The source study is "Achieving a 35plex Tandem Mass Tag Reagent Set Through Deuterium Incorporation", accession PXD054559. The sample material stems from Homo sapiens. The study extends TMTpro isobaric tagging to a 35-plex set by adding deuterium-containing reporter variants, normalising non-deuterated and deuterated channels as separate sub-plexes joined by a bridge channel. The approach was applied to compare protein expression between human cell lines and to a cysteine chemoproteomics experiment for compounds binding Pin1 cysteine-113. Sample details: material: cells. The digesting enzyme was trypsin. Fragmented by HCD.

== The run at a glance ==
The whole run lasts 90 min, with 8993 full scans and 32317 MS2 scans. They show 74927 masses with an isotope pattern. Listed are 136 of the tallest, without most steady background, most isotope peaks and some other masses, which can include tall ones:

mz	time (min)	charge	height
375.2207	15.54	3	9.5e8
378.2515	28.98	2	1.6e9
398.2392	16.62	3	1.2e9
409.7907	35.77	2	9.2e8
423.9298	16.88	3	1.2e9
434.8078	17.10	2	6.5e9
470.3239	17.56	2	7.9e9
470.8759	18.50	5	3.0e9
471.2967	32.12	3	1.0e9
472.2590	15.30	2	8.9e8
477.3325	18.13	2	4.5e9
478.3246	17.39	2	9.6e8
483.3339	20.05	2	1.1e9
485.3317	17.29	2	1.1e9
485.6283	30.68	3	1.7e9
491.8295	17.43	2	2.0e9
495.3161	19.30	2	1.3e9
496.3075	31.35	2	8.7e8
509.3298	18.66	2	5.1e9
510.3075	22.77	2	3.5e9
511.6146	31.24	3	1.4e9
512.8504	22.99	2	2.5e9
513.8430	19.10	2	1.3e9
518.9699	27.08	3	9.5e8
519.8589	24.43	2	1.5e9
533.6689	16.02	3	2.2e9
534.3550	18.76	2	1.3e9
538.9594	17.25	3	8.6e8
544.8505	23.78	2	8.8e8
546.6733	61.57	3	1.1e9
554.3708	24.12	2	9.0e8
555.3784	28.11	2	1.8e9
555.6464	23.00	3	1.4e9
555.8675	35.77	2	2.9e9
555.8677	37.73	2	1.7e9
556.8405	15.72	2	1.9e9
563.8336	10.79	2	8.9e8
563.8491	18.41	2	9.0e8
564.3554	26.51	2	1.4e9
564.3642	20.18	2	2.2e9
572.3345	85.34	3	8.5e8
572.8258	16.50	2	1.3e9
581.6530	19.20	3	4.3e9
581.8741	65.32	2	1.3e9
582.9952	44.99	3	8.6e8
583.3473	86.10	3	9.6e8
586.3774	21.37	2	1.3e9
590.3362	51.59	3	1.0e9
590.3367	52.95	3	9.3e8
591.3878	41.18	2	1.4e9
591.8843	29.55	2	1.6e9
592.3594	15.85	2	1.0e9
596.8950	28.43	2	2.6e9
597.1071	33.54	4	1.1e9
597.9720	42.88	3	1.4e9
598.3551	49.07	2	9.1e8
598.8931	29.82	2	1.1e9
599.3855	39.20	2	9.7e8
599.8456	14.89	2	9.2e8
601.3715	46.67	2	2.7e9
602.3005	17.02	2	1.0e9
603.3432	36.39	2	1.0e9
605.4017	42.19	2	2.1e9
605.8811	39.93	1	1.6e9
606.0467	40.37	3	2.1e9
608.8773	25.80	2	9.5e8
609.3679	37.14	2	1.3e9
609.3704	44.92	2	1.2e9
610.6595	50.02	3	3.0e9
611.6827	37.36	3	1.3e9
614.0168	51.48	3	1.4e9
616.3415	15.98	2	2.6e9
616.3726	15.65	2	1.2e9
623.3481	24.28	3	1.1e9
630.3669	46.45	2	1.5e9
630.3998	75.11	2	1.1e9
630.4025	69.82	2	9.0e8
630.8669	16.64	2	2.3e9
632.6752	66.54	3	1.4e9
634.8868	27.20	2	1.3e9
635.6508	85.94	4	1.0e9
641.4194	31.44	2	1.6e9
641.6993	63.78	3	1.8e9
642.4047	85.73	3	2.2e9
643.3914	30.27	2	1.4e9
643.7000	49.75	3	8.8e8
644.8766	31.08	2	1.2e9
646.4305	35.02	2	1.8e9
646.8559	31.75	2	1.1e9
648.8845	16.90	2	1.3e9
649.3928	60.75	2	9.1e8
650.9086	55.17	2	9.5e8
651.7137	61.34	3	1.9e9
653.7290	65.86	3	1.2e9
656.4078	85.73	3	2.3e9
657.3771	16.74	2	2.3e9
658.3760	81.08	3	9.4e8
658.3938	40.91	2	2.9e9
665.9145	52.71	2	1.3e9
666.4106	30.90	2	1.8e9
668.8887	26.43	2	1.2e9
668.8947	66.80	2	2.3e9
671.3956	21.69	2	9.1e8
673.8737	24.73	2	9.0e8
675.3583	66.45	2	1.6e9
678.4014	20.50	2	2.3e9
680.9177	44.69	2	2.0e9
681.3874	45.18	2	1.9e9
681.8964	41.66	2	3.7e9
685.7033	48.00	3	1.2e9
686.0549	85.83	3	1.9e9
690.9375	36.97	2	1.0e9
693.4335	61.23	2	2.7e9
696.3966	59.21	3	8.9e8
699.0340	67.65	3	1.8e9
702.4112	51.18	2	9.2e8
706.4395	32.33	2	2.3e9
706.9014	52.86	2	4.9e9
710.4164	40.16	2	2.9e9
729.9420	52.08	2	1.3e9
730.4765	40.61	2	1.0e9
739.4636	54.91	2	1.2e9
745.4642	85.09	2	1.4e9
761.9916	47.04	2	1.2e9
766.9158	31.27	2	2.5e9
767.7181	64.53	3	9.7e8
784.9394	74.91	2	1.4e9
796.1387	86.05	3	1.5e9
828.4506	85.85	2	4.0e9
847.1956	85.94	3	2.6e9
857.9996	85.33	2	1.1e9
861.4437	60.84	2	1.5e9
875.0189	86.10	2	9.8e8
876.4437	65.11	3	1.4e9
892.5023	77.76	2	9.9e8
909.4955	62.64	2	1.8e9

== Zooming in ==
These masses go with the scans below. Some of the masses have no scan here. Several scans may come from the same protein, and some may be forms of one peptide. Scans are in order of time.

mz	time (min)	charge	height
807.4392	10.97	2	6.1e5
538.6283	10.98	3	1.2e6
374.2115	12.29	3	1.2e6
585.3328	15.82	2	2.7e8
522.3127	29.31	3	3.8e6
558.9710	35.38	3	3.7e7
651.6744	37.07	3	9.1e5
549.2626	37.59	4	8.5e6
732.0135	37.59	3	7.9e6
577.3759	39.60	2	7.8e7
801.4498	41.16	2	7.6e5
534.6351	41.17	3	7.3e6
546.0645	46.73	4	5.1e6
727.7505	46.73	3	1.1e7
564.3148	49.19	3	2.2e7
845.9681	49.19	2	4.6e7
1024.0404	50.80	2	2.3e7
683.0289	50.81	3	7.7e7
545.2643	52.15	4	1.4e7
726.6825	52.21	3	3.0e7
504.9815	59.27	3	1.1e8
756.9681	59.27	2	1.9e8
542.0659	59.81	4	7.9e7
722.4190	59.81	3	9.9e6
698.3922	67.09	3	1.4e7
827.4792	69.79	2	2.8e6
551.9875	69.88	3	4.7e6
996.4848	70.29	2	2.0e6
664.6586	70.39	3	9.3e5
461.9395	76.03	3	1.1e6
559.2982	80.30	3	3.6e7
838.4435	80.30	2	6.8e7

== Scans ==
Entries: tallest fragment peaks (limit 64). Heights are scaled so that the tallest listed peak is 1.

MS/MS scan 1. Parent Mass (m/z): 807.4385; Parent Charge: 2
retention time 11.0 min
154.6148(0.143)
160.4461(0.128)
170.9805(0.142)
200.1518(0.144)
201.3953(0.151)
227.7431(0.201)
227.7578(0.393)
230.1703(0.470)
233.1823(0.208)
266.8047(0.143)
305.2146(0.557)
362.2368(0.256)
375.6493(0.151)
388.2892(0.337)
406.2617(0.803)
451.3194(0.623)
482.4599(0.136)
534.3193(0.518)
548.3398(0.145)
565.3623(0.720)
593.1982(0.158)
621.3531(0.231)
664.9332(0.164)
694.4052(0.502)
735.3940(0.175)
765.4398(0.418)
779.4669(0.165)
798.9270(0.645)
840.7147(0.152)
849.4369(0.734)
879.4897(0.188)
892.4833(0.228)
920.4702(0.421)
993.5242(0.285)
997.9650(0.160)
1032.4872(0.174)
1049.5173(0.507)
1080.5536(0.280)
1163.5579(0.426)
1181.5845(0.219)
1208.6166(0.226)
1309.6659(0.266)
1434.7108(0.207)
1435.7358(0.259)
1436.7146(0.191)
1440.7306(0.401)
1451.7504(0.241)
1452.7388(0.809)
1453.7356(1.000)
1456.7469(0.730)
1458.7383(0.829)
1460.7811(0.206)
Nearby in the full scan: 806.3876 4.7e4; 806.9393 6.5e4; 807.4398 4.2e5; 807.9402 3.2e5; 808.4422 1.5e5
Assigned peaks: 305.2146 [tag ion], 406.2617 [b(1)], 451.3194 [y(1)], 534.3193 [b(2)], 548.3398 [y(2)-NH3], 565.3623 [y(2)], 621.3531 [b(3)], 694.4052 [y(3)], 735.3940 [b(4)], 765.4398 [y(4)], 798.9270 [prec-NH3++], 849.4369 [b(5)], 879.4897 [y(5)], 892.4833 [a(6)], 920.4702 [b(6)], 993.5242 [y(6)], 1032.4872 [b(7)-NH3], 1049.5173 [b(7)], 1080.5536 [y(7)], 1163.5579 [b(8)], 1208.6166 [y(8)]
Best match: [TMTpro]-TQSNNAENK[TMTpro]
Estimated confidence: 0.99
Protein: Serine/threonine-protein kinase MARK2 (MARK2, Q7KZI7)

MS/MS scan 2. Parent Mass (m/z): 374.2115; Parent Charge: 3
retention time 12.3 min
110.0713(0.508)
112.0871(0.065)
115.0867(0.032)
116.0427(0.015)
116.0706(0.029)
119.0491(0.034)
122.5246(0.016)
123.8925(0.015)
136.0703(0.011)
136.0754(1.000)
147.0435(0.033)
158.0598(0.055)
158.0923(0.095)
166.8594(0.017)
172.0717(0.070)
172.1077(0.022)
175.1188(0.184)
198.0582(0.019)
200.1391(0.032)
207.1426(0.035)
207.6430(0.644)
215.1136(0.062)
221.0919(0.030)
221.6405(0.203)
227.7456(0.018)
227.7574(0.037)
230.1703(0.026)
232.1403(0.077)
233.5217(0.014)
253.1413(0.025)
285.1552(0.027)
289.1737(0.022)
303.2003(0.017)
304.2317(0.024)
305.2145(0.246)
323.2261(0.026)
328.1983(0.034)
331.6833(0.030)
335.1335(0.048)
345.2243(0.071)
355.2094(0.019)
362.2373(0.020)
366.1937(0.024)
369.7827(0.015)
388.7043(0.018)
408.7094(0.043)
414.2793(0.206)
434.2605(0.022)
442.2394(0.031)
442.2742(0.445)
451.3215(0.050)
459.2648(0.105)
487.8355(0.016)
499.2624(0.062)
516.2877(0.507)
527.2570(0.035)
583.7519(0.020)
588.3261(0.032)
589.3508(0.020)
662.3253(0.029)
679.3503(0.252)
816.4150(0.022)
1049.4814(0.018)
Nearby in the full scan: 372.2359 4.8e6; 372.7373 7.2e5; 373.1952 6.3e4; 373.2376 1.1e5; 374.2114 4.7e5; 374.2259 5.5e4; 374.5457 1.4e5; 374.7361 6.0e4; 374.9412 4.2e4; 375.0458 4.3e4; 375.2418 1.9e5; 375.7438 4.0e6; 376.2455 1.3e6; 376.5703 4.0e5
Assigned peaks: 110.0713 [imm H], 112.0871 [imm R-NH3], 136.0754 [imm Y], 158.0923 [y(1)-NH3], 172.0717 [GN internal], 175.1188 [y(1)], 215.1136 [y(2)-NH3], 221.0919 [YG internal], 221.6405 [b(1)++], 232.1403 [y(2)], 285.1552 [GNL internal], 305.2145 [tag ion], 328.1983 [y(3)-NH3], 331.6833 [b(3)++], 335.1335 [YGN internal], 345.2243 [y(3)], 388.7043 [b(4)++], 414.2793 [a(1)], 442.2394 [y(4)-NH3], 442.2742 [b(1)], 459.2648 [y(4)], 499.2624 [y(5)-NH3], 516.2877 [y(5)], 662.3253 [y(6)-NH3], 679.3503 [y(6)]
Best match: [TMTpro]-HYGNLGR
Estimated confidence: 0.99
Protein: Amyloid protein-binding protein 2 (APPBP2, Q92624)

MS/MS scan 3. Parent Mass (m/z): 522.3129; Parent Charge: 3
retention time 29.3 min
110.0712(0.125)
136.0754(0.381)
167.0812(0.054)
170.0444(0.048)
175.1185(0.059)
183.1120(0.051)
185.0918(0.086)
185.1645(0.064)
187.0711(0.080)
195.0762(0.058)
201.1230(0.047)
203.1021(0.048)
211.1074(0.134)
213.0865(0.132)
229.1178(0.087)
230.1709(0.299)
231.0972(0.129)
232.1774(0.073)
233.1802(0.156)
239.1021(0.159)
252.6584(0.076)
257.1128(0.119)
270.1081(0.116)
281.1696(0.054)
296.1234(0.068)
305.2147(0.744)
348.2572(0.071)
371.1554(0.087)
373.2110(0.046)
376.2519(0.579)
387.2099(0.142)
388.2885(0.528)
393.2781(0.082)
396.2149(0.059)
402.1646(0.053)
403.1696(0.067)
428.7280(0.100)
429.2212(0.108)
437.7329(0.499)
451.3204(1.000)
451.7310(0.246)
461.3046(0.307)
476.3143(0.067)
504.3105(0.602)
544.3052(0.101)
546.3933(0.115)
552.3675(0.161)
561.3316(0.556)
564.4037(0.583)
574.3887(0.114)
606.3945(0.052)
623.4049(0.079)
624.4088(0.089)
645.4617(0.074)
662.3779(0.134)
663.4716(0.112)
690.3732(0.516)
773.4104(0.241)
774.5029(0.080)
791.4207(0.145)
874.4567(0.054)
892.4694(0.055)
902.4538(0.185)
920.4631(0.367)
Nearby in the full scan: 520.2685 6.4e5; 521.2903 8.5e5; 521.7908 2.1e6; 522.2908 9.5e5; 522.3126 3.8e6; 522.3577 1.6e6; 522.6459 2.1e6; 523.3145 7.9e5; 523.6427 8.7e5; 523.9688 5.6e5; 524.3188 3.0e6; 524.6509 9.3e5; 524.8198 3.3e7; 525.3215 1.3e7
Assigned peaks: 183.1120 [E[Dehydrated]V-CO internal], 185.0918 [TE[Dehydrated]-CO internal], 187.0711 [GE internal], 195.0762 [TE[Dehydrated]-H2O internal], 203.1021 [ET-CO internal], 211.1074 [E[Dehydrated]V internal], 213.0865 [TE[Dehydrated] internal], 231.0972 [ET internal], 305.2147 [tag ion], 348.2572 [a(1)], 376.2519 [b(1)], 451.3204 [y(1)], 476.3143 [a(2)], 504.3105 [b(2)], 544.3052 [b(3)-NH3], 546.3933 [y(2)-H2O], 561.3316 [b(3)], 564.4037 [y(2)], 645.4617 [y(3)-H2O], 662.3779 [a(4)], 663.4716 [y(3)], 690.3732 [b(4)], 773.4104 [b(5)-H2O], 774.5029 [y(4)], 791.4207 [b(5)], 874.4567 [a(6)], 902.4538 [b(6)]
Best match: [TMTpro]-AQGETE[Dehydrated]VLK[TMTpro]
Estimated confidence: 0.75
Not ruled out: [TMTpro]-AQGET[Dehydrated]EVLK[TMTpro] (0.10)
Too few site-determining ions to place the modification firmly.
Protein: Ribosome biogenesis protein NSA2 homolog (NSA2, O95478)

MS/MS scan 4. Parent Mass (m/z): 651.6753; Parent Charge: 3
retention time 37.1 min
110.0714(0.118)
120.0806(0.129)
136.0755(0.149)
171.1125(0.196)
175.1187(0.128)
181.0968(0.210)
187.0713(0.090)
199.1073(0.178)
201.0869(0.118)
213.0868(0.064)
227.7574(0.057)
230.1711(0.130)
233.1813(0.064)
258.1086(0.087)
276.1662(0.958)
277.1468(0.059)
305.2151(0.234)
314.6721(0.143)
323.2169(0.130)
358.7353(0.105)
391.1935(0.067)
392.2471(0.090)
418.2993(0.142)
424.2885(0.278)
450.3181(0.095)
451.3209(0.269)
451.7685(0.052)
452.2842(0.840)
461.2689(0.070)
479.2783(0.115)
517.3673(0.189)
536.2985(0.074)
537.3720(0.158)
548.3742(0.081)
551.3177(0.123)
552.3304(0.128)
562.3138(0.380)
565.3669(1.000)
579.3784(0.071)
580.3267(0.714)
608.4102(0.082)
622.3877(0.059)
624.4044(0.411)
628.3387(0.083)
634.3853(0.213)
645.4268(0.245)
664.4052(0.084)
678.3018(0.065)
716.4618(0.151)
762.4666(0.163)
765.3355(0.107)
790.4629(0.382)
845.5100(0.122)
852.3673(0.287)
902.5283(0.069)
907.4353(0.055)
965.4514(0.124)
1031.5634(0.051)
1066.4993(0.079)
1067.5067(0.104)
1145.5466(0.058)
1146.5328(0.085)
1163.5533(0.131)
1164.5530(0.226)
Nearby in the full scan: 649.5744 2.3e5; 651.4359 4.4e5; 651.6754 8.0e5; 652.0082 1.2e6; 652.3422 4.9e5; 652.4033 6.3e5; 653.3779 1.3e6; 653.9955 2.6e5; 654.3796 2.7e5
Assigned peaks: 175.1187 [y(1)], 276.1662 [y(2)], 305.2151 [tag ion], 391.1935 [y(3)], 392.2471 [b(1)], 461.2689 [b(2)-H2O], 479.2783 [b(2)], 552.3304 [a(3)], 562.3138 [b(3)-H2O], 580.3267 [b(3)], 678.3018 [y(6)], 762.4666 [a(5)], 765.3355 [y(7)], 790.4629 [b(5)], 852.3673 [y(8)], 965.4514 [y(9)], 1066.4993 [y(10)], 1067.5067 [y(10) isotope], 1145.5466 [y(11)-H2O], 1146.5328 [y(11)-NH3], 1163.5533 [y(11)]
Best match: [TMTpro]-SSTPLPTISSSAEN[Deamidated]TR
Estimated confidence: 0.99
Protein: Lamina-associated polypeptide 2, isoforms beta/gamma (TMPO, P42167)

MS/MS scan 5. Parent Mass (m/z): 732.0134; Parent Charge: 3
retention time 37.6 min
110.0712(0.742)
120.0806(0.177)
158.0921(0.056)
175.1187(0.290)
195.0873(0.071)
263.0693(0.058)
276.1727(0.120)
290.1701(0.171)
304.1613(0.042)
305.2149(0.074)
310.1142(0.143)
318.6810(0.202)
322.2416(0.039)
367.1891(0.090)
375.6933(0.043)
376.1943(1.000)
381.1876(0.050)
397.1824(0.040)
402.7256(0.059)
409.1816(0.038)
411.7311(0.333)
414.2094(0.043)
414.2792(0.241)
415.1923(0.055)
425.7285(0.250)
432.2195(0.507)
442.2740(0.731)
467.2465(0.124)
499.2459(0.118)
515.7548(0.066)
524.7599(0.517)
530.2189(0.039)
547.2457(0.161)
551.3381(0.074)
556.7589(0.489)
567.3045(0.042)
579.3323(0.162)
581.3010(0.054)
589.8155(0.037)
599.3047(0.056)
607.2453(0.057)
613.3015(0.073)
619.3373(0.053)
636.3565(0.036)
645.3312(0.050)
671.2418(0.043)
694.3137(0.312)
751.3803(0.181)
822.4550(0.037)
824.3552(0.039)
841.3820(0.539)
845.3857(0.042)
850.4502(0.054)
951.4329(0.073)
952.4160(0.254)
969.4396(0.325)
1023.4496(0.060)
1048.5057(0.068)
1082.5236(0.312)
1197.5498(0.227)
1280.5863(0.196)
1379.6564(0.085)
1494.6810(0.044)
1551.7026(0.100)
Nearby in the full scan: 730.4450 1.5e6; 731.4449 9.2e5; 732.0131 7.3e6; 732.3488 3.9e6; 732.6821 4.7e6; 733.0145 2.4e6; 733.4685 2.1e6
Assigned peaks: 110.0712 [imm H], 120.0806 [imm F], 158.0921 [y(1)-NH3], 175.1187 [y(1)], 195.0873 [HG internal], 263.0693 [M[Oxidation]D internal], 290.1701 [b(2)++], 304.1613 [y(2)], 305.2149 [tag ion], 310.1142 [HGD internal], 318.6810 [b(3)++], 367.1891 [b(4)-H2O++], 376.1943 [b(4)++], 409.1816 [HGDV internal], 414.2094 [y(3)-H2O], 414.2792 [a(1)], 415.1923 [y(3)-NH3], 425.7285 [b(5)++], 432.2195 [y(3)], 442.2740 [b(1)], 499.2459 [b(6)++], 530.2189 [y(4)-NH3], 547.2457 [y(4)], 551.3381 [a(2)], 556.7589 [b(7)++], 579.3323 [b(2)], 613.3015 [b(8)++], 636.3565 [b(3)], 694.3137 [y(5)], 751.3803 [b(4)], 822.4550 [a(5)], 824.3552 [y(6)-NH3], 841.3820 [y(6)], 850.4502 [b(5)], 951.4329 [y(7)-H2O], 952.4160 [y(7)-NH3], 969.4396 [y(7)], 1048.5057 [b(7)-CH4SO], 1082.5236 [y(8)], 1197.5498 [y(9)], 1280.5863 [y(10)-CH4SO], 1379.6564 [y(11)-CH4SO], 1494.6810 [y(12)-CH4SO], 1551.7026 [y(13)-CH4SO]
Best match: [TMTpro]-HHGDVM[Oxidation]DLQFFDQER
Estimated confidence: 0.99
Protein: Nucleoporin Nup43 (NUP43, Q8NFH3)

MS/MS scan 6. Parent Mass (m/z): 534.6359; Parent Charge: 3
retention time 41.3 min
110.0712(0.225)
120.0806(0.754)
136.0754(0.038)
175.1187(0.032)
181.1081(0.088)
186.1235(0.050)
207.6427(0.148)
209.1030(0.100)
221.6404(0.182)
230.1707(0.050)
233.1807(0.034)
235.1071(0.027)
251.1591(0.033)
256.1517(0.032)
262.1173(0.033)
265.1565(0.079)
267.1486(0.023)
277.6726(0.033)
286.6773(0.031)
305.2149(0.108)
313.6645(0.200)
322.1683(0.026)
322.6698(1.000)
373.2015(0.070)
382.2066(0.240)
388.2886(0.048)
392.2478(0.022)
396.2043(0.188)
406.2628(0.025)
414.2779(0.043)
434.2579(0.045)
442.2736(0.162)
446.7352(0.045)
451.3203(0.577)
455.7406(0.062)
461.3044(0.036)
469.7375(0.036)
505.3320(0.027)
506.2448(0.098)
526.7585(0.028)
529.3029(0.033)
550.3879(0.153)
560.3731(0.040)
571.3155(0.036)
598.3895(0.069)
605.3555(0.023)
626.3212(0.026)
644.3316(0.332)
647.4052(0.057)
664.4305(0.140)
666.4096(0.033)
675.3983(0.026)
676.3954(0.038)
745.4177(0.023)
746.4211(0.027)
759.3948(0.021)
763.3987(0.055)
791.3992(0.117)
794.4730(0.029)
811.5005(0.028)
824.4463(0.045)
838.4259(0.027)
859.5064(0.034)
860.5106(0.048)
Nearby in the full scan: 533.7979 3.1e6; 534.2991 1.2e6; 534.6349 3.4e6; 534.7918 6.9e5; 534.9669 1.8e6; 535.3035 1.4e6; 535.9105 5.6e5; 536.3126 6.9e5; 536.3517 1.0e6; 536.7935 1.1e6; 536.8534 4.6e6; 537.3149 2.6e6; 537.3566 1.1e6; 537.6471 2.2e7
Assigned peaks: 110.0712 [imm H], 120.0806 [imm F], 221.6404 [b(1)++], 256.1517 [b(2)-H2O++], 262.1173 [FN internal], 265.1565 [b(2)++], 305.2149 [tag ion], 313.6645 [b(3)-H2O++], 322.6698 [b(3)++], 396.2043 [b(4)++], 414.2779 [a(1)], 442.2736 [b(1)], 451.3203 [y(1)], 469.7375 [b(5)++], 526.7585 [b(6)++], 529.3029 [b(2)], 550.3879 [y(2)], 626.3212 [b(3)-H2O], 644.3316 [b(3)], 647.4052 [y(3)-NH3], 664.4305 [y(3)], 791.3992 [b(4)], 794.4730 [y(4)-NH3], 811.5005 [y(4)]
Best match: [TMTpro]-HSDFFNVK[TMTpro]
Estimated confidence: 0.99
Protein: Small ribosomal subunit protein uS2m (MRPS2, Q9Y399)

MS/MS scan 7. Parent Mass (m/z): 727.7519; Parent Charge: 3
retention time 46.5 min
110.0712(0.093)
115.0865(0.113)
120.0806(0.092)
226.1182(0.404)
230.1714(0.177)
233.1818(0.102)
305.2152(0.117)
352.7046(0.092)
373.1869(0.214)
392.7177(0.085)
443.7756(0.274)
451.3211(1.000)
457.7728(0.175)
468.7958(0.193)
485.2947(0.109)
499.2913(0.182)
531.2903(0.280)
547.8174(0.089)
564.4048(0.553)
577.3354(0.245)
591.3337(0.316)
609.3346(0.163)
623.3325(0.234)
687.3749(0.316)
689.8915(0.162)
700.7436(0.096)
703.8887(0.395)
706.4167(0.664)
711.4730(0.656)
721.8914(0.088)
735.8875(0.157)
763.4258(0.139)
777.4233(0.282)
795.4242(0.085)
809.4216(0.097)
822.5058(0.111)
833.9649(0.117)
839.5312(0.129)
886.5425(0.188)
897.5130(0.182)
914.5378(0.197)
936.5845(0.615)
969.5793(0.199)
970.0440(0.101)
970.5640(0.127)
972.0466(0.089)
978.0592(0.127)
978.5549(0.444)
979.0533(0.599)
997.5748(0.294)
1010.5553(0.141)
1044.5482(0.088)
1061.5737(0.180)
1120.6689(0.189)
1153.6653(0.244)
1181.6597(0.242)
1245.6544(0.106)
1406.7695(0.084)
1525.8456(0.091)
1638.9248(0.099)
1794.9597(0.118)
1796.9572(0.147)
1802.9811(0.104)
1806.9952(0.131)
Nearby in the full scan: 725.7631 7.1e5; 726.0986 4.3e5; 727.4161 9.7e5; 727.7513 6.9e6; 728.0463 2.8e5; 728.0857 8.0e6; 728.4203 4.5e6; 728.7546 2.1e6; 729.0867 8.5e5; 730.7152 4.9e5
Assigned peaks: 120.0806 [imm F], 226.1182 [PQ internal], 305.2152 [tag ion], 352.7046 [b(3)++], 373.1869 [PQF internal], 392.7177 [b(4)-NH3++], 451.3211 [y(1)], 457.7728 [b(5)++], 468.7958 [y(5)++], 531.2903 [b(6)++], 564.4048 [y(2)], 623.3325 [b(8)++], 687.3749 [b(3)-NH3], 706.4167 [prec-CH4SO+++], 711.4730 [y(3)], 735.8875 [b(10)++], 809.4216 [b(11)++], 822.5058 [y(4)-NH3], 839.5312 [y(4)], 886.5425 [a(5)], 897.5130 [b(5)-NH3], 914.5378 [b(5)], 936.5845 [y(5)], 997.5748 [b(6)-CH4SO], 1044.5482 [b(6)-NH3], 1061.5737 [b(6)], 1120.6689 [y(7)], 1181.6597 [b(8)-CH4SO], 1245.6544 [b(8)], 1406.7695 [b(10)-CH4SO]
Best match: [TMTpro]-NREPLM[Oxidation]PSPQFIK[TMTpro]
Estimated confidence: 0.99
Protein: Mitochondrial import receptor subunit TOM70 (TOMM70, O94826)

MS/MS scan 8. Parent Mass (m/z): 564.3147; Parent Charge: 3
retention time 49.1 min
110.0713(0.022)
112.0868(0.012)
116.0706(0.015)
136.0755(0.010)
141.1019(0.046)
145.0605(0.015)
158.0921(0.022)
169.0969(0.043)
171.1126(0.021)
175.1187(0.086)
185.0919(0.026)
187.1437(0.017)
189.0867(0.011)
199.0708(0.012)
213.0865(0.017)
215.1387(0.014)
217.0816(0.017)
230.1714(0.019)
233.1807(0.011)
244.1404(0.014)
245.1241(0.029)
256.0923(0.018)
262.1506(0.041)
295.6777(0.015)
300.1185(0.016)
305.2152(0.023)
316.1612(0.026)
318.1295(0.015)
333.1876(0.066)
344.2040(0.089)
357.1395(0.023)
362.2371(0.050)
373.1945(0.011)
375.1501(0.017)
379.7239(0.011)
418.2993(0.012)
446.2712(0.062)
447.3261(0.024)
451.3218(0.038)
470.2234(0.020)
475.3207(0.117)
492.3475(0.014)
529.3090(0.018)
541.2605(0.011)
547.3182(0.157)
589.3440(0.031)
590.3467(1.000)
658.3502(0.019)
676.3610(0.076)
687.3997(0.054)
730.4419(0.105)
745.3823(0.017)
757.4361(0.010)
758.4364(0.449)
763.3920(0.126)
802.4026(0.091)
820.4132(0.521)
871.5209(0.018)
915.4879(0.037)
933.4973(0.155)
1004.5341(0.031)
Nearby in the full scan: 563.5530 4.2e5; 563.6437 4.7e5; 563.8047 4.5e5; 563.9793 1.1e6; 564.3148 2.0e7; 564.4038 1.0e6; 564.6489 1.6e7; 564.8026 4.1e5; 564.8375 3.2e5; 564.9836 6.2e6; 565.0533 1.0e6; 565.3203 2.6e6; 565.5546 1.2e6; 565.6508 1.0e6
Assigned peaks: 112.0868 [imm R-NH3], 141.1019 [PA-CO internal], 145.0605 [GS internal], 158.0921 [y(1)-NH3], 169.0969 [PA internal], 171.1126 [LG internal], 175.1187 [y(1)], 185.0919 [DP-CO internal], 187.1437 [TL-CO internal], 189.0867 [SE-CO internal], 199.0708 [SE-H2O internal], 213.0865 [DP internal], 215.1387 [TL internal], 217.0816 [SE internal], 244.1404 [y(2)-H2O], 245.1241 [y(2)-NH3], 262.1506 [y(2)], 300.1185 [SET-H2O internal], 305.2152 [tag ion], 316.1612 [y(3)-NH3], 318.1295 [SET internal], 333.1876 [y(3)], 362.2371 [b(1)], 373.1945 [y(7)-H2O++], 375.1501 [GSET internal], 446.2712 [y(4)], 447.3261 [a(2)], 475.3207 [b(2)], 529.3090 [y(5)-H2O], 547.3182 [y(5)], 590.3467 [b(3)], 658.3502 [y(6)-H2O], 676.3610 [y(6)], 687.3997 [b(4)], 730.4419 [a(5)], 745.3823 [y(7)-H2O], 758.4364 [b(5)], 763.3920 [y(7)], 802.4026 [y(8)-H2O], 820.4132 [y(8)], 871.5209 [b(6)], 915.4879 [y(9)-H2O], 933.4973 [y(9)], 1004.5341 [y(10)]
Best match: [TMTpro]-GLDPALGSETLASR
Estimated confidence: 0.99
Protein: Small kinetochore-associated protein (KNSTRN, Q9Y448)

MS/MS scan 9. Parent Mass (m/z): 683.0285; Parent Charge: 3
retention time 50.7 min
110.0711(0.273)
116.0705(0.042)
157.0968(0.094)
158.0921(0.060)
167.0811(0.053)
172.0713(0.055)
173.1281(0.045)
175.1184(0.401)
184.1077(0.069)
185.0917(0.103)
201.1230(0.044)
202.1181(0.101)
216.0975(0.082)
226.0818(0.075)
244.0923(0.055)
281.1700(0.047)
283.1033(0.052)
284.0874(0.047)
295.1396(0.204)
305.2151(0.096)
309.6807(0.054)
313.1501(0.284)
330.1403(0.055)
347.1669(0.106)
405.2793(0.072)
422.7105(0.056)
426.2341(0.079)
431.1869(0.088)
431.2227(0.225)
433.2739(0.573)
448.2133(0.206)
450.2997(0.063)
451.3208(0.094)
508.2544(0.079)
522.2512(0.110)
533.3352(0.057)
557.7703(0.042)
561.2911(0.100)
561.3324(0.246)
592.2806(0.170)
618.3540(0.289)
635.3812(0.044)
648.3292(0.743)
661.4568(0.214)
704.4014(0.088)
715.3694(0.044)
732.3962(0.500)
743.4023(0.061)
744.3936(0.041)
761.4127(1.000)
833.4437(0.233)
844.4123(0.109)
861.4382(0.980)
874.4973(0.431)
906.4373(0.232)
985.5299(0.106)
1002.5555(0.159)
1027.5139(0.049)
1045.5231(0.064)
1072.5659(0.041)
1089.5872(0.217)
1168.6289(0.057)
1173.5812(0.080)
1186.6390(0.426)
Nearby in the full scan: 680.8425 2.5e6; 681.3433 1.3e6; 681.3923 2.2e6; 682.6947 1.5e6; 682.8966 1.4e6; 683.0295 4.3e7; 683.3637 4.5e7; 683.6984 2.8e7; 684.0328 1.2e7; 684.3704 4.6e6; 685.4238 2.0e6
Assigned peaks: 157.0968 [PS-CO internal], 158.0921 [y(1)-NH3], 167.0811 [PS-H2O internal], 172.0713 [GN internal], 173.1281 [LS-CO internal], 175.1184 [y(1)], 185.0917 [PS internal], 201.1230 [LS internal], 216.0975 [y(4)-NH3++], 226.0818 [NE-H2O internal], 244.0923 [NE internal], 295.1396 [PSQ-H2O internal], 305.2151 [tag ion], 313.1501 [PSQ internal], 330.1403 [y(3)-NH3], 347.1669 [y(3)], 405.2793 [a(1)], 426.2341 [PSQI internal], 431.1869 [y(4)-NH3], 433.2739 [b(1)], 448.2133 [y(4)], 533.3352 [a(2)], 561.3324 [b(2)], 618.3540 [b(3)], 648.3292 [y(6)], 704.4014 [a(4)], 715.3694 [y(13)++], 732.3962 [b(4)], 743.4023 [y(7)-H2O], 744.3936 [y(7)-NH3], 761.4127 [y(7)], 833.4437 [a(5)], 844.4123 [b(5)-NH3], 861.4382 [b(5)], 874.4973 [y(8)], 985.5299 [y(9)-NH3], 1002.5555 [y(9)], 1027.5139 [b(7)-H2O], 1045.5231 [b(7)], 1072.5659 [y(10)-NH3], 1089.5872 [y(10)], 1168.6289 [y(11)-H2O], 1173.5812 [b(8)], 1186.6390 [y(11)]
Best match: [TMTpro]-QQGNEPSQILSLTGDR
Estimated confidence: 0.99
Protein: Nucleoporin Nup43 (NUP43, Q8NFH3)

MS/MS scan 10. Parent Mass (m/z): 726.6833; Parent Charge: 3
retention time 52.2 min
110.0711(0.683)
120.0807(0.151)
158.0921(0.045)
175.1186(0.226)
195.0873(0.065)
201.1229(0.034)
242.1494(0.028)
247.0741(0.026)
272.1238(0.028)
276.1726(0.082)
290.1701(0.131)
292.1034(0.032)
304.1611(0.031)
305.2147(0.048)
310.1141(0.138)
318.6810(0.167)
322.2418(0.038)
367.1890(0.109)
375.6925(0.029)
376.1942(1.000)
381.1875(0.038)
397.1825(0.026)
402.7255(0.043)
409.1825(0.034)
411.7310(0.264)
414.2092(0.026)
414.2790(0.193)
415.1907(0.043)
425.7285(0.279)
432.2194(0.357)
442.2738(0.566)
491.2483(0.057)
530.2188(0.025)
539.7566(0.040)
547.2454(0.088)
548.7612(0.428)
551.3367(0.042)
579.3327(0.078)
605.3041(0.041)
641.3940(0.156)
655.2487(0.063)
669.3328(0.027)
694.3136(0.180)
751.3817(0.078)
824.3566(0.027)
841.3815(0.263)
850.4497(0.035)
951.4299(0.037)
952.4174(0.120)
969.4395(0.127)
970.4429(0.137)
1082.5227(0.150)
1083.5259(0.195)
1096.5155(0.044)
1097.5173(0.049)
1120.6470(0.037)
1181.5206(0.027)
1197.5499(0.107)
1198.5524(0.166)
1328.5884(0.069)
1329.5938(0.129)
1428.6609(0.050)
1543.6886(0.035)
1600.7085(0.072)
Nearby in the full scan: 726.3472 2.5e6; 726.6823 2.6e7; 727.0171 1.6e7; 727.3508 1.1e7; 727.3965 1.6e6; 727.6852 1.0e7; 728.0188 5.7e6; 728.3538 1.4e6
Against scan 5, this peptide measures about 15.99 Da lighter. Shared peaks include that scan's y(2), y(3), y(4), y(5), y(6), y(7), y(8) and y(9). Moved by the same mass, divided by the ion's charge: scan 5's b(6)++ to 491.2483, b(7)++ to 548.7612, b(8)++ to 605.3041.
Assigned peaks: 110.0711 [imm H], 120.0807 [imm F], 158.0921 [y(1)-NH3], 175.1186 [y(1)], 195.0873 [HG internal], 242.1494 [LQ internal], 247.0741 [MD internal], 272.1238 [GDV internal], 290.1701 [b(2)++], 304.1611 [y(2)], 305.2147 [tag ion], 310.1141 [HGD internal], 318.6810 [b(3)++], 367.1890 [b(4)-H2O++], 376.1942 [b(4)++], 409.1825 [HGDV internal], 414.2092 [y(3)-H2O], 414.2790 [a(1)], 415.1907 [y(3)-NH3], 425.7285 [b(5)++], 432.2194 [y(3)], 442.2738 [b(1)], 491.2483 [b(6)++], 530.2188 [y(4)-NH3], 539.7566 [b(7)-H2O++], 547.2454 [y(4)], 548.7612 [b(7)++], 551.3367 [a(2)], 579.3327 [b(2)], 605.3041 [b(8)++], 669.3328 [b(9)++], 694.3136 [y(5)], 751.3817 [b(4)], 824.3566 [y(6)-NH3], 841.3815 [y(6)], 850.4497 [b(5)], 951.4299 [y(7)-H2O], 952.4174 [y(7)-NH3], 969.4395 [y(7)], 970.4429 [y(7) isotope], 1082.5227 [y(8)], 1083.5259 [y(8) isotope], 1096.5155 [b(7)], 1097.5173 [b(7) isotope], 1197.5499 [y(9)], 1328.5884 [y(10)]
Best match: [TMTpro]-HHGDVMDLQFFDQER
Estimated confidence: 0.99
Protein: Nucleoporin Nup43 (NUP43, Q8NFH3)

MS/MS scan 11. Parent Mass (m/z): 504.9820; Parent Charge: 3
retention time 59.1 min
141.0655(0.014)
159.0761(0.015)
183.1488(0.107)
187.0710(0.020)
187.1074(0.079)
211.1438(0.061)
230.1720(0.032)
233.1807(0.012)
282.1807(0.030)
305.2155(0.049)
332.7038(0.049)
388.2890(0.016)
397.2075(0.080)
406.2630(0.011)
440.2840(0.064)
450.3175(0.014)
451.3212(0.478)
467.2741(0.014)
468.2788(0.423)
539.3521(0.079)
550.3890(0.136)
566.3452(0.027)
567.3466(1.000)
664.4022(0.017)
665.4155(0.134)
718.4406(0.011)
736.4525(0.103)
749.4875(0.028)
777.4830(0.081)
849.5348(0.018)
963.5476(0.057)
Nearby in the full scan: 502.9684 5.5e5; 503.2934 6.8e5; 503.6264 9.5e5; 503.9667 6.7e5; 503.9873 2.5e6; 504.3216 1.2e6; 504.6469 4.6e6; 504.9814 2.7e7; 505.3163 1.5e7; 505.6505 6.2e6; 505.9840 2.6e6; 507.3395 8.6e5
Assigned peaks: 159.0761 [AD-CO internal], 183.1488 [PL-CO internal], 187.0710 [AD internal], 211.1438 [PL internal], 282.1807 [PLA internal], 305.2155 [tag ion], 397.2075 [PLAD internal], 440.2840 [a(1)], 451.3212 [y(1)], 468.2788 [b(1)], 539.3521 [a(2)], 550.3890 [y(2)], 567.3466 [b(2)], 664.4022 [b(3)], 665.4155 [y(3)], 718.4406 [y(4)-H2O], 736.4525 [y(4)], 749.4875 [a(4)], 777.4830 [b(4)], 849.5348 [y(5)], 963.5476 [b(6)]
Best match: [TMTpro]-YVPLADVK[TMTpro]
Estimated confidence: 0.99
Protein: Lamina-associated polypeptide 2, isoforms beta/gamma (TMPO, P42167)

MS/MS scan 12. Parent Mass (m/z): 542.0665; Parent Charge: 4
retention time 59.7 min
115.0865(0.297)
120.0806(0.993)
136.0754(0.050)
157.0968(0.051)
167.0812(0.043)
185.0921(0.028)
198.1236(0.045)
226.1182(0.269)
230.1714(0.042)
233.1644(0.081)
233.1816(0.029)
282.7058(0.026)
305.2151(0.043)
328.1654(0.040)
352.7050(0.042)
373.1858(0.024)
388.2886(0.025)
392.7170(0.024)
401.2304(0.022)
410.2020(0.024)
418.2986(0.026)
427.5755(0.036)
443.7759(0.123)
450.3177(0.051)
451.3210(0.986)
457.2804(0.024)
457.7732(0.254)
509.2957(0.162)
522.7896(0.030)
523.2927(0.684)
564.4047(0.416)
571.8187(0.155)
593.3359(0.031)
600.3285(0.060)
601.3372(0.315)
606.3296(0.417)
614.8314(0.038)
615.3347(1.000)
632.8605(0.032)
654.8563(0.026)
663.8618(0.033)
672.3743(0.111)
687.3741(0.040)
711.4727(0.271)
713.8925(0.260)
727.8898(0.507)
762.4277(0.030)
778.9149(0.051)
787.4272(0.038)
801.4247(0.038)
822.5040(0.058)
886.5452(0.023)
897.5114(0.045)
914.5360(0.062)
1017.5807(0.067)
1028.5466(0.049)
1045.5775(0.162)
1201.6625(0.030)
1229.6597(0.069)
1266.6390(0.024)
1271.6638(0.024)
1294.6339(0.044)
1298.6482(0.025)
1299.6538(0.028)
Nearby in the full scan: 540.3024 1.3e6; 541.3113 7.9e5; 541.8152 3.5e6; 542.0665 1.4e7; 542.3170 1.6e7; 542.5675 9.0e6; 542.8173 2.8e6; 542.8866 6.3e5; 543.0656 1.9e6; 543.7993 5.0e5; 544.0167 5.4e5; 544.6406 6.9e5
Compared with scan 7, the neutral mass is about 16.00 Da lighter. Shared peaks include that scan's b(3)++, b(5), b(5)++, y(1), y(2) and y(3). Moved by the same mass, divided by the ion's charge: that scan's b(6) to 1045.5775, b(6)++ to 523.2927, b(8) to 1229.6597, b(8)++ to 615.3347, b(10)++ to 727.8898.
Assigned peaks: 120.0806 [imm F], 157.0968 [PS-CO internal], 167.0812 [PS-H2O internal], 185.0921 [PS internal], 198.1236 [PQ-CO internal], 226.1182 [PQ internal], 282.7058 [y(2)++], 305.2151 [tag ion], 352.7050 [b(3)++], 373.1858 [PQF internal], 392.7170 [b(4)-NH3++], 401.2304 [b(4)++], 410.2020 [PSPQ internal], 451.3210 [y(1)], 457.7732 [b(5)++], 523.2927 [b(6)++], 564.4047 [y(2)], 571.8187 [b(7)++], 606.3296 [b(8)-H2O++], 615.3347 [b(8)++], 654.8563 [b(9)-H2O++], 663.8618 [b(9)++], 687.3741 [b(3)-NH3], 711.4727 [y(3)], 727.8898 [b(10)++], 787.4272 [y(11)-NH3++], 801.4247 [b(11)++], 822.5040 [y(4)-NH3], 886.5452 [a(5)], 897.5114 [b(5)-NH3], 914.5360 [b(5)], 1017.5807 [a(6)], 1028.5466 [b(6)-NH3], 1045.5775 [b(6)], 1201.6625 [a(8)], 1229.6597 [b(8)]
Best match: [TMTpro]-NREPLMPSPQFIK[TMTpro]
Estimated confidence: 0.99
Protein: Mitochondrial import receptor subunit TOM70 (TOMM70, O94826)

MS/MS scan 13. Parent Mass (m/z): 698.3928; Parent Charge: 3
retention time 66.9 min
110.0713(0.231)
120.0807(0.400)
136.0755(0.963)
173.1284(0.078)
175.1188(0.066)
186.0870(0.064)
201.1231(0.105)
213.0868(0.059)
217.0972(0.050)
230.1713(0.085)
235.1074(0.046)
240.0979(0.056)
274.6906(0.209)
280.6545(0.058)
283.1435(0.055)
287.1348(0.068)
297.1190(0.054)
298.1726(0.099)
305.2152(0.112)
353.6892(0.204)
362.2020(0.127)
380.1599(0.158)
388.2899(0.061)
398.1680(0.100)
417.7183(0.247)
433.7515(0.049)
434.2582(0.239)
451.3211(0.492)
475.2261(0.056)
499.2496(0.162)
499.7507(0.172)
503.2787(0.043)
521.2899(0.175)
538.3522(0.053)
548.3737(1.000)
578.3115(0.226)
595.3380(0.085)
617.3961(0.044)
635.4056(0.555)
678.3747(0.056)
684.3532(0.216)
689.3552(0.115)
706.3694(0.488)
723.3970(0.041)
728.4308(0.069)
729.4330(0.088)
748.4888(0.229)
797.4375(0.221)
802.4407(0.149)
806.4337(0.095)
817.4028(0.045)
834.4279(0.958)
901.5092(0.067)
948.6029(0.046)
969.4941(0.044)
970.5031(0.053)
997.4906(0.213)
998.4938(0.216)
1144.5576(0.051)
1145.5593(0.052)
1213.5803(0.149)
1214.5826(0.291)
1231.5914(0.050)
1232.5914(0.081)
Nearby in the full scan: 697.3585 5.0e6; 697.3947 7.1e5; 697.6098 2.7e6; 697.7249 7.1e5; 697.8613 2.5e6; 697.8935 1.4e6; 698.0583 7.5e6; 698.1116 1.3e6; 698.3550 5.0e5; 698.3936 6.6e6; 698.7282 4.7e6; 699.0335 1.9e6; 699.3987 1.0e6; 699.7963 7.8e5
Assigned peaks: 120.0807 [imm F], 136.0755 [imm Y], 173.1284 [SI-CO internal], 186.0870 [GQ internal], 201.1231 [SI internal], 217.0972 [FS-H2O internal], 235.1074 [FS internal], 274.6906 [y(2)++], 305.2152 [tag ion], 434.2582 [b(1)], 451.3211 [y(1)], 503.2787 [b(2)-H2O], 521.2899 [b(2)], 548.3737 [y(2)], 578.3115 [b(3)], 617.3961 [y(3)-H2O], 635.4056 [y(3)], 678.3747 [a(4)], 706.3694 [b(4)], 748.4888 [y(4)], 806.4337 [a(5)], 817.4028 [b(5)-NH3], 834.4279 [b(5)], 948.6029 [y(6)], 969.4941 [a(6)], 970.5031 [a(6) isotope], 997.4906 [b(6)], 998.4938 [b(6) isotope], 1144.5576 [b(7)], 1145.5593 [b(7) isotope], 1213.5803 [b(8)-H2O], 1214.5826 [b(8)-H2O isotope], 1231.5914 [b(8)], 1232.5914 [b(8) isotope]
Best match: [TMTpro]-ESGQQYFSIISPK[TMTpro] picked at isotope +1
Estimated confidence: 0.99
Protein: Uncharacterized protein C1orf50 (C1orf50, Q9BV19)

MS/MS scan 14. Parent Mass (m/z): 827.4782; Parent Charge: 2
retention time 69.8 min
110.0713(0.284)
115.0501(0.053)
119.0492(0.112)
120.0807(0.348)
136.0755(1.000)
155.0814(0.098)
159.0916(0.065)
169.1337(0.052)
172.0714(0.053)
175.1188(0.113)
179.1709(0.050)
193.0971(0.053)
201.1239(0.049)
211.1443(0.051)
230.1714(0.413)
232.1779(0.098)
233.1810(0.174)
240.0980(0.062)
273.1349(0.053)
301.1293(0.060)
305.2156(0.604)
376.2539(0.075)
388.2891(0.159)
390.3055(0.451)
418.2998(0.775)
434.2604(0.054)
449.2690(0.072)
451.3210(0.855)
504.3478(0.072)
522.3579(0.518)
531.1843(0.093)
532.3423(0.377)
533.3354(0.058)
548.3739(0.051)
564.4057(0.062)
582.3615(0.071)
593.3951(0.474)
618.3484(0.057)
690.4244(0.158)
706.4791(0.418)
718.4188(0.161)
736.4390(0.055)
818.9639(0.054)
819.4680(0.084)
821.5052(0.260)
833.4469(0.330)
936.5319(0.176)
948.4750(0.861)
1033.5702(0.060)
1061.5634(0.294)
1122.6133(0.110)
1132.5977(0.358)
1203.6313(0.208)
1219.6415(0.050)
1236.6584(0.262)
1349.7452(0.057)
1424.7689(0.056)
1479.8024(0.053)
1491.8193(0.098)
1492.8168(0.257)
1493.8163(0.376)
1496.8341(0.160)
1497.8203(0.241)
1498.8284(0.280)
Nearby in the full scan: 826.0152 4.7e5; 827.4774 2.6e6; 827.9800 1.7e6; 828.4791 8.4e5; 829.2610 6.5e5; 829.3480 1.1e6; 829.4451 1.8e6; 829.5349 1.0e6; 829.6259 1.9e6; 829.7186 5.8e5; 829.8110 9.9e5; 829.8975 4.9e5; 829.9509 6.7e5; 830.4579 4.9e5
Assigned peaks: 159.0916 [imm W], 273.1349 [NW-CO internal], 301.1293 [NW internal], 305.2156 [tag ion], 390.3055 [a(1)], 418.2998 [b(1)], 451.3210 [y(1)], 504.3478 [a(2)], 522.3579 [y(2)], 531.1843 [NWDD internal], 532.3423 [b(2)], 593.3951 [y(3)], 690.4244 [a(3)], 706.4791 [y(4)], 718.4188 [b(3)], 818.9639 [prec-NH3++], 819.4680 [prec-NH3++ isotope], 821.5052 [y(5)], 833.4469 [b(4)], 936.5319 [y(6)], 948.4750 [b(5)], 1033.5702 [a(6)], 1061.5634 [b(6)], 1122.6133 [y(7)], 1132.5977 [b(7)], 1203.6313 [b(8)], 1236.6584 [y(8)]
Best match: [TMTpro]-INWDDLAAK[TMTpro]
Estimated confidence: 0.99
Protein: Ribosomal protein S6 kinase alpha-5 (RPS6KA5, O75582)

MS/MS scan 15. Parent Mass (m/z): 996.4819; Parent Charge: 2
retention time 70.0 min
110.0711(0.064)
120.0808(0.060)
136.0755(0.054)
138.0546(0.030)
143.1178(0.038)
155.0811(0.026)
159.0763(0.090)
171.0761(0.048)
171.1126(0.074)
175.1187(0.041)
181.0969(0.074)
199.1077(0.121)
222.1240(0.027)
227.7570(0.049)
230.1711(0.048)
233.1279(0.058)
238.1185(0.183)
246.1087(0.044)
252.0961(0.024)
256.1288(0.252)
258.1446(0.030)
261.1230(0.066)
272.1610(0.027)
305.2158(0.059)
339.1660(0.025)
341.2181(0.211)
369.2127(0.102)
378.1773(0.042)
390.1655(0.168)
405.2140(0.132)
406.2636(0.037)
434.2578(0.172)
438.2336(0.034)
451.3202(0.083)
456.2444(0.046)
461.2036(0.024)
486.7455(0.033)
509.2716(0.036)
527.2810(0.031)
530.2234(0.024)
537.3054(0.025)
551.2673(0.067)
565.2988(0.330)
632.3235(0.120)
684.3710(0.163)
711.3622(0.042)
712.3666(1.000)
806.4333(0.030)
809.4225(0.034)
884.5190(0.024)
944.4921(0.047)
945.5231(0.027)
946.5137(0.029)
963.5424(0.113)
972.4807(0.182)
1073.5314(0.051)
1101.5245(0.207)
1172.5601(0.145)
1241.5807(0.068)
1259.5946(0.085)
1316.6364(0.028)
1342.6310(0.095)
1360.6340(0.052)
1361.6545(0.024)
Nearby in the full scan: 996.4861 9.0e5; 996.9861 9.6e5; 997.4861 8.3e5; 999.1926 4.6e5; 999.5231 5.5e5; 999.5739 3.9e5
Assigned peaks: 120.0808 [imm F], 136.0755 [imm Y], 143.1178 [GI-CO internal], 159.0763 [y(2)-H2O], 171.1126 [GI internal], 181.0969 [TP-H2O internal], 199.1077 [TP internal], 233.1279 [PY-CO internal], 238.1185 [PTG-H2O internal], 246.1087 [y(3)-H2O], 256.1288 [PTG internal], 258.1446 [GIS internal], 261.1230 [PY internal], 272.1610 [TGI internal], 305.2158 [tag ion], 369.2127 [PTGI internal], 390.1655 [PYE internal], 406.2636 [a(1)], 434.2578 [b(1)], 456.2444 [PTGIS internal], 461.2036 [PYEA internal], 527.2810 [PTGISA internal], 537.3054 [a(2)], 565.2988 [b(2)], 632.3235 [y(7)], 684.3710 [a(3)], 712.3666 [b(3)], 809.4225 [b(4)], 944.4921 [a(5)], 972.4807 [b(5)], 1073.5314 [a(6)], 1101.5245 [b(6)], 1172.5601 [b(7)], 1241.5807 [b(8)-H2O], 1259.5946 [b(8)], 1342.6310 [b(9)-H2O], 1360.6340 [b(9)]
Best match: [TMTpro]-EMFPYEASTPTGISAS
Estimated confidence: 0.99
Protein: Lamina-associated polypeptide 2, isoforms beta/gamma (TMPO, P42167)

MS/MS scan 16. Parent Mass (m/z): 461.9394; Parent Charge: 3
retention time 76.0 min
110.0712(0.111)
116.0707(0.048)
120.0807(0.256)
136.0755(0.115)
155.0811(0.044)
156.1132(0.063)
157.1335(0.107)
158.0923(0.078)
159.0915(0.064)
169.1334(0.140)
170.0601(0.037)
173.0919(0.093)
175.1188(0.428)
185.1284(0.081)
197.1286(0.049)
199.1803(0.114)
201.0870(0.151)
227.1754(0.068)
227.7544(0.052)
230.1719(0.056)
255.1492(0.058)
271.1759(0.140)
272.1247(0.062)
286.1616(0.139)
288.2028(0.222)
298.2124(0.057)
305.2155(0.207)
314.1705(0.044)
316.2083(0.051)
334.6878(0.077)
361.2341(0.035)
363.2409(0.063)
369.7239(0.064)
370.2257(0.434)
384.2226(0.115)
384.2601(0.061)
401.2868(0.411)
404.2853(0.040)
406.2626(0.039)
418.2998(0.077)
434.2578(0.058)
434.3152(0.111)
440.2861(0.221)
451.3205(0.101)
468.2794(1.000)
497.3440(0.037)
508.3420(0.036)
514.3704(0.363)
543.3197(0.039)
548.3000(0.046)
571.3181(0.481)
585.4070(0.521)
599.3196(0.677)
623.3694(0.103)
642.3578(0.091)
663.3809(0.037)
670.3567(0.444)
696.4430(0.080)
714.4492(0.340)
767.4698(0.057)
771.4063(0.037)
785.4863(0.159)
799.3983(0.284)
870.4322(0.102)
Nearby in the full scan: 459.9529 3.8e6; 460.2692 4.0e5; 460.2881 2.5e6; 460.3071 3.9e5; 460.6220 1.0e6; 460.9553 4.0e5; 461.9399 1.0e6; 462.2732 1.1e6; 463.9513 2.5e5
Assigned peaks: 136.0755 [imm Y], 157.1335 [AL-CO internal], 158.0923 [y(1)-NH3], 173.0919 [AE-CO internal], 175.1188 [y(1)], 185.1284 [AL internal], 199.1803 [LL-CO internal], 201.0870 [AE internal], 227.1754 [LL internal], 271.1759 [y(2)-NH3], 272.1247 [AEA internal], 288.2028 [y(2)], 298.2124 [ALL internal], 305.2155 [tag ion], 314.1705 [EAL internal], 384.2601 [y(3)-NH3], 401.2868 [y(3)], 440.2861 [a(1)], 468.2794 [b(1)], 497.3440 [y(4)-NH3], 514.3704 [y(4)], 571.3181 [a(2)], 585.4070 [y(5)], 599.3196 [b(2)], 642.3578 [a(3)], 670.3567 [b(3)], 696.4430 [y(6)-H2O], 714.4492 [y(6)], 767.4698 [y(7)-H2O], 771.4063 [a(4)], 785.4863 [y(7)], 799.3983 [b(4)], 870.4322 [b(5)]
Best match: [TMTpro]-YMAEALLLR
Estimated confidence: 0.99
Protein: Mitochondrial import receptor subunit TOM70 (TOMM70, O94826)

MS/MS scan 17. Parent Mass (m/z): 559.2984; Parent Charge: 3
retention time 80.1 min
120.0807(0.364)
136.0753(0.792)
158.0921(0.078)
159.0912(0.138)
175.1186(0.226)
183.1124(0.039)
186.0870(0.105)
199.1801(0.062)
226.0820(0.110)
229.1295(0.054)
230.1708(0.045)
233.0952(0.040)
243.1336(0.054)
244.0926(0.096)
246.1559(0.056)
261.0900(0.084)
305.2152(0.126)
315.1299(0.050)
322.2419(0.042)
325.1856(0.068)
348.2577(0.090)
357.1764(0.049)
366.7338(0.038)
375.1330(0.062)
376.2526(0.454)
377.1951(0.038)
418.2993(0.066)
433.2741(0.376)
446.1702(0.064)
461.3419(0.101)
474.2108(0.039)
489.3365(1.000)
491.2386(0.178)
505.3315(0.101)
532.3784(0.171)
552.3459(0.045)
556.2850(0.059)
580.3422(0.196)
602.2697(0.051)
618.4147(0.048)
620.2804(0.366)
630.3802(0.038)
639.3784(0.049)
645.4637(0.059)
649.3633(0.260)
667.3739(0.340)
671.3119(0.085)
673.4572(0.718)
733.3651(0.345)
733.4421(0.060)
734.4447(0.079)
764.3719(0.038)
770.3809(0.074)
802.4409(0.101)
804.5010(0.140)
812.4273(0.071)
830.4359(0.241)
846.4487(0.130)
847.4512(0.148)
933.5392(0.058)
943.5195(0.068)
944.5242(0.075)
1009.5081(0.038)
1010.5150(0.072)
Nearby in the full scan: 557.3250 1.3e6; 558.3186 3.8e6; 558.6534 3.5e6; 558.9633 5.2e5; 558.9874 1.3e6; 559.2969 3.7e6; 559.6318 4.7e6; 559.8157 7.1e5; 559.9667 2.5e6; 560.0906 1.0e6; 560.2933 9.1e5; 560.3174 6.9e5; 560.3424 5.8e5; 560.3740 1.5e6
Assigned peaks: 120.0807 [imm F], 136.0753 [imm Y], 158.0921 [y(1)-NH3], 175.1186 [y(1)], 226.0820 [EN-H2O internal], 229.1295 [y(2)-NH3], 243.1336 [IE internal], 244.0926 [EN internal], 246.1559 [y(2)], 305.2152 [tag ion], 357.1764 [IEN internal], 375.1330 [ENM internal], 377.1951 [y(3)], 433.2741 [b(1)], 446.1702 [ENMA internal], 474.2108 [y(4)-NH3], 491.2386 [y(4)], 552.3459 [a(2)], 580.3422 [b(2)], 602.2697 [y(5)-H2O], 620.2804 [y(5)], 639.3784 [a(3)], 649.3633 [b(3)-H2O], 667.3739 [b(3)], 733.3651 [y(6)], 802.4409 [a(4)], 812.4273 [b(4)-H2O], 830.4359 [b(4)], 846.4487 [y(7)], 943.5195 [b(5)], 944.5242 [b(5) isotope], 1009.5081 [y(8)]
Best match: [TMTpro]-QFSYLIENMAR
Estimated confidence: 0.99
Protein: Small ribosomal subunit protein uS2m (MRPS2, Q9Y399)

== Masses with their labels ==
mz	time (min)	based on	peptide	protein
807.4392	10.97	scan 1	[TMTpro]-TQSNNAENK[TMTpro]	MARK2
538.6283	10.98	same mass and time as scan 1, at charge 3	[TMTpro]-TQSNNAENK[TMTpro]	MARK2
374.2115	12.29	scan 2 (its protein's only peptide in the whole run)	[TMTpro]-HYGNLGR	APPBP2 (rests on one peptide)
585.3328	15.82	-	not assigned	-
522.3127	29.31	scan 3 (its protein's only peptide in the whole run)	[TMTpro]-AQGETE[Dehydrated]VLK[TMTpro] (site uncertain)	NSA2 (rests on one peptide)
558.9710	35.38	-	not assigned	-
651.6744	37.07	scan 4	[TMTpro]-SSTPLPTISSSAEN[Deamidated]TR	TMPO
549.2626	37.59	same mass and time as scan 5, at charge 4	[TMTpro]-HHGDVM[Oxidation]DLQFFDQER	NUP43
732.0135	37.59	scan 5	[TMTpro]-HHGDVM[Oxidation]DLQFFDQER	NUP43
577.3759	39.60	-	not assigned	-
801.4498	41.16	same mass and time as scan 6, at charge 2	[TMTpro]-HSDFFNVK[TMTpro]	MRPS2
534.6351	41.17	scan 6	[TMTpro]-HSDFFNVK[TMTpro]	MRPS2
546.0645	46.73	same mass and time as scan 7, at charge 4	[TMTpro]-NREPLM[Oxidation]PSPQFIK[TMTpro]	TOMM70
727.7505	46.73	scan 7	[TMTpro]-NREPLM[Oxidation]PSPQFIK[TMTpro]	TOMM70
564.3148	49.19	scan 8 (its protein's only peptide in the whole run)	[TMTpro]-GLDPALGSETLASR	KNSTRN (rests on one peptide)
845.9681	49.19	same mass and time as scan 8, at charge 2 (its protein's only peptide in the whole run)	[TMTpro]-GLDPALGSETLASR	KNSTRN (rests on one peptide)
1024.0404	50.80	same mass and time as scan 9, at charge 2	[TMTpro]-QQGNEPSQILSLTGDR	NUP43
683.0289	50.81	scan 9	[TMTpro]-QQGNEPSQILSLTGDR	NUP43
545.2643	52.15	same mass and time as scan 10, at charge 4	[TMTpro]-HHGDVMDLQFFDQER	NUP43
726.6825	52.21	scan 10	[TMTpro]-HHGDVMDLQFFDQER	NUP43
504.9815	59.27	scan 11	[TMTpro]-YVPLADVK[TMTpro]	TMPO
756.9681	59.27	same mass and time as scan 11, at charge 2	[TMTpro]-YVPLADVK[TMTpro]	TMPO
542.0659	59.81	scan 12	[TMTpro]-NREPLMPSPQFIK[TMTpro]	TOMM70
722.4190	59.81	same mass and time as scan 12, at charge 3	[TMTpro]-NREPLMPSPQFIK[TMTpro]	TOMM70
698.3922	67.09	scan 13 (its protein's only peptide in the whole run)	[TMTpro]-ESGQQYFSIISPK[TMTpro] picked at isotope +1	C1orf50 (rests on one peptide)
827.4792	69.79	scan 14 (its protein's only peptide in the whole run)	[TMTpro]-INWDDLAAK[TMTpro]	RPS6KA5 (rests on one peptide)
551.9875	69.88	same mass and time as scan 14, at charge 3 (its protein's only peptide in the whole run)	[TMTpro]-INWDDLAAK[TMTpro]	RPS6KA5 (rests on one peptide)
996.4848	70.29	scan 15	[TMTpro]-EMFPYEASTPTGISAS	TMPO
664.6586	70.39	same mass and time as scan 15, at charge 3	[TMTpro]-EMFPYEASTPTGISAS	TMPO
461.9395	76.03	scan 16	[TMTpro]-YMAEALLLR	TOMM70
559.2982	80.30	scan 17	[TMTpro]-QFSYLIENMAR	MRPS2
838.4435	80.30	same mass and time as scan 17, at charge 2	[TMTpro]-QFSYLIENMAR	MRPS2

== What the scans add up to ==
- Scans 4, 11 and 15: 3 peptides of Lamina-associated polypeptide 2, isoforms beta/gamma (TMPO, P42167). These scans cover residues 158-173, 347-362 and 394-401 of its 454 residues.
- Scans 5, 9 and 10: 2 peptides of Nucleoporin Nup43 (NUP43, Q8NFH3). These scans cover residues 73-87 and 202-217 of its 380 residues.
- Scans 6 and 17: 2 peptides of Small ribosomal subunit protein uS2m (MRPS2, Q9Y399). These scans cover residues 69-76 and 150-160 of its 296 residues.
- Scans 7, 12 and 16: 2 peptides of Mitochondrial import receptor subunit TOM70 (TOMM70, O94826). These scans cover residues 246-258 and 327-335 of its 608 residues.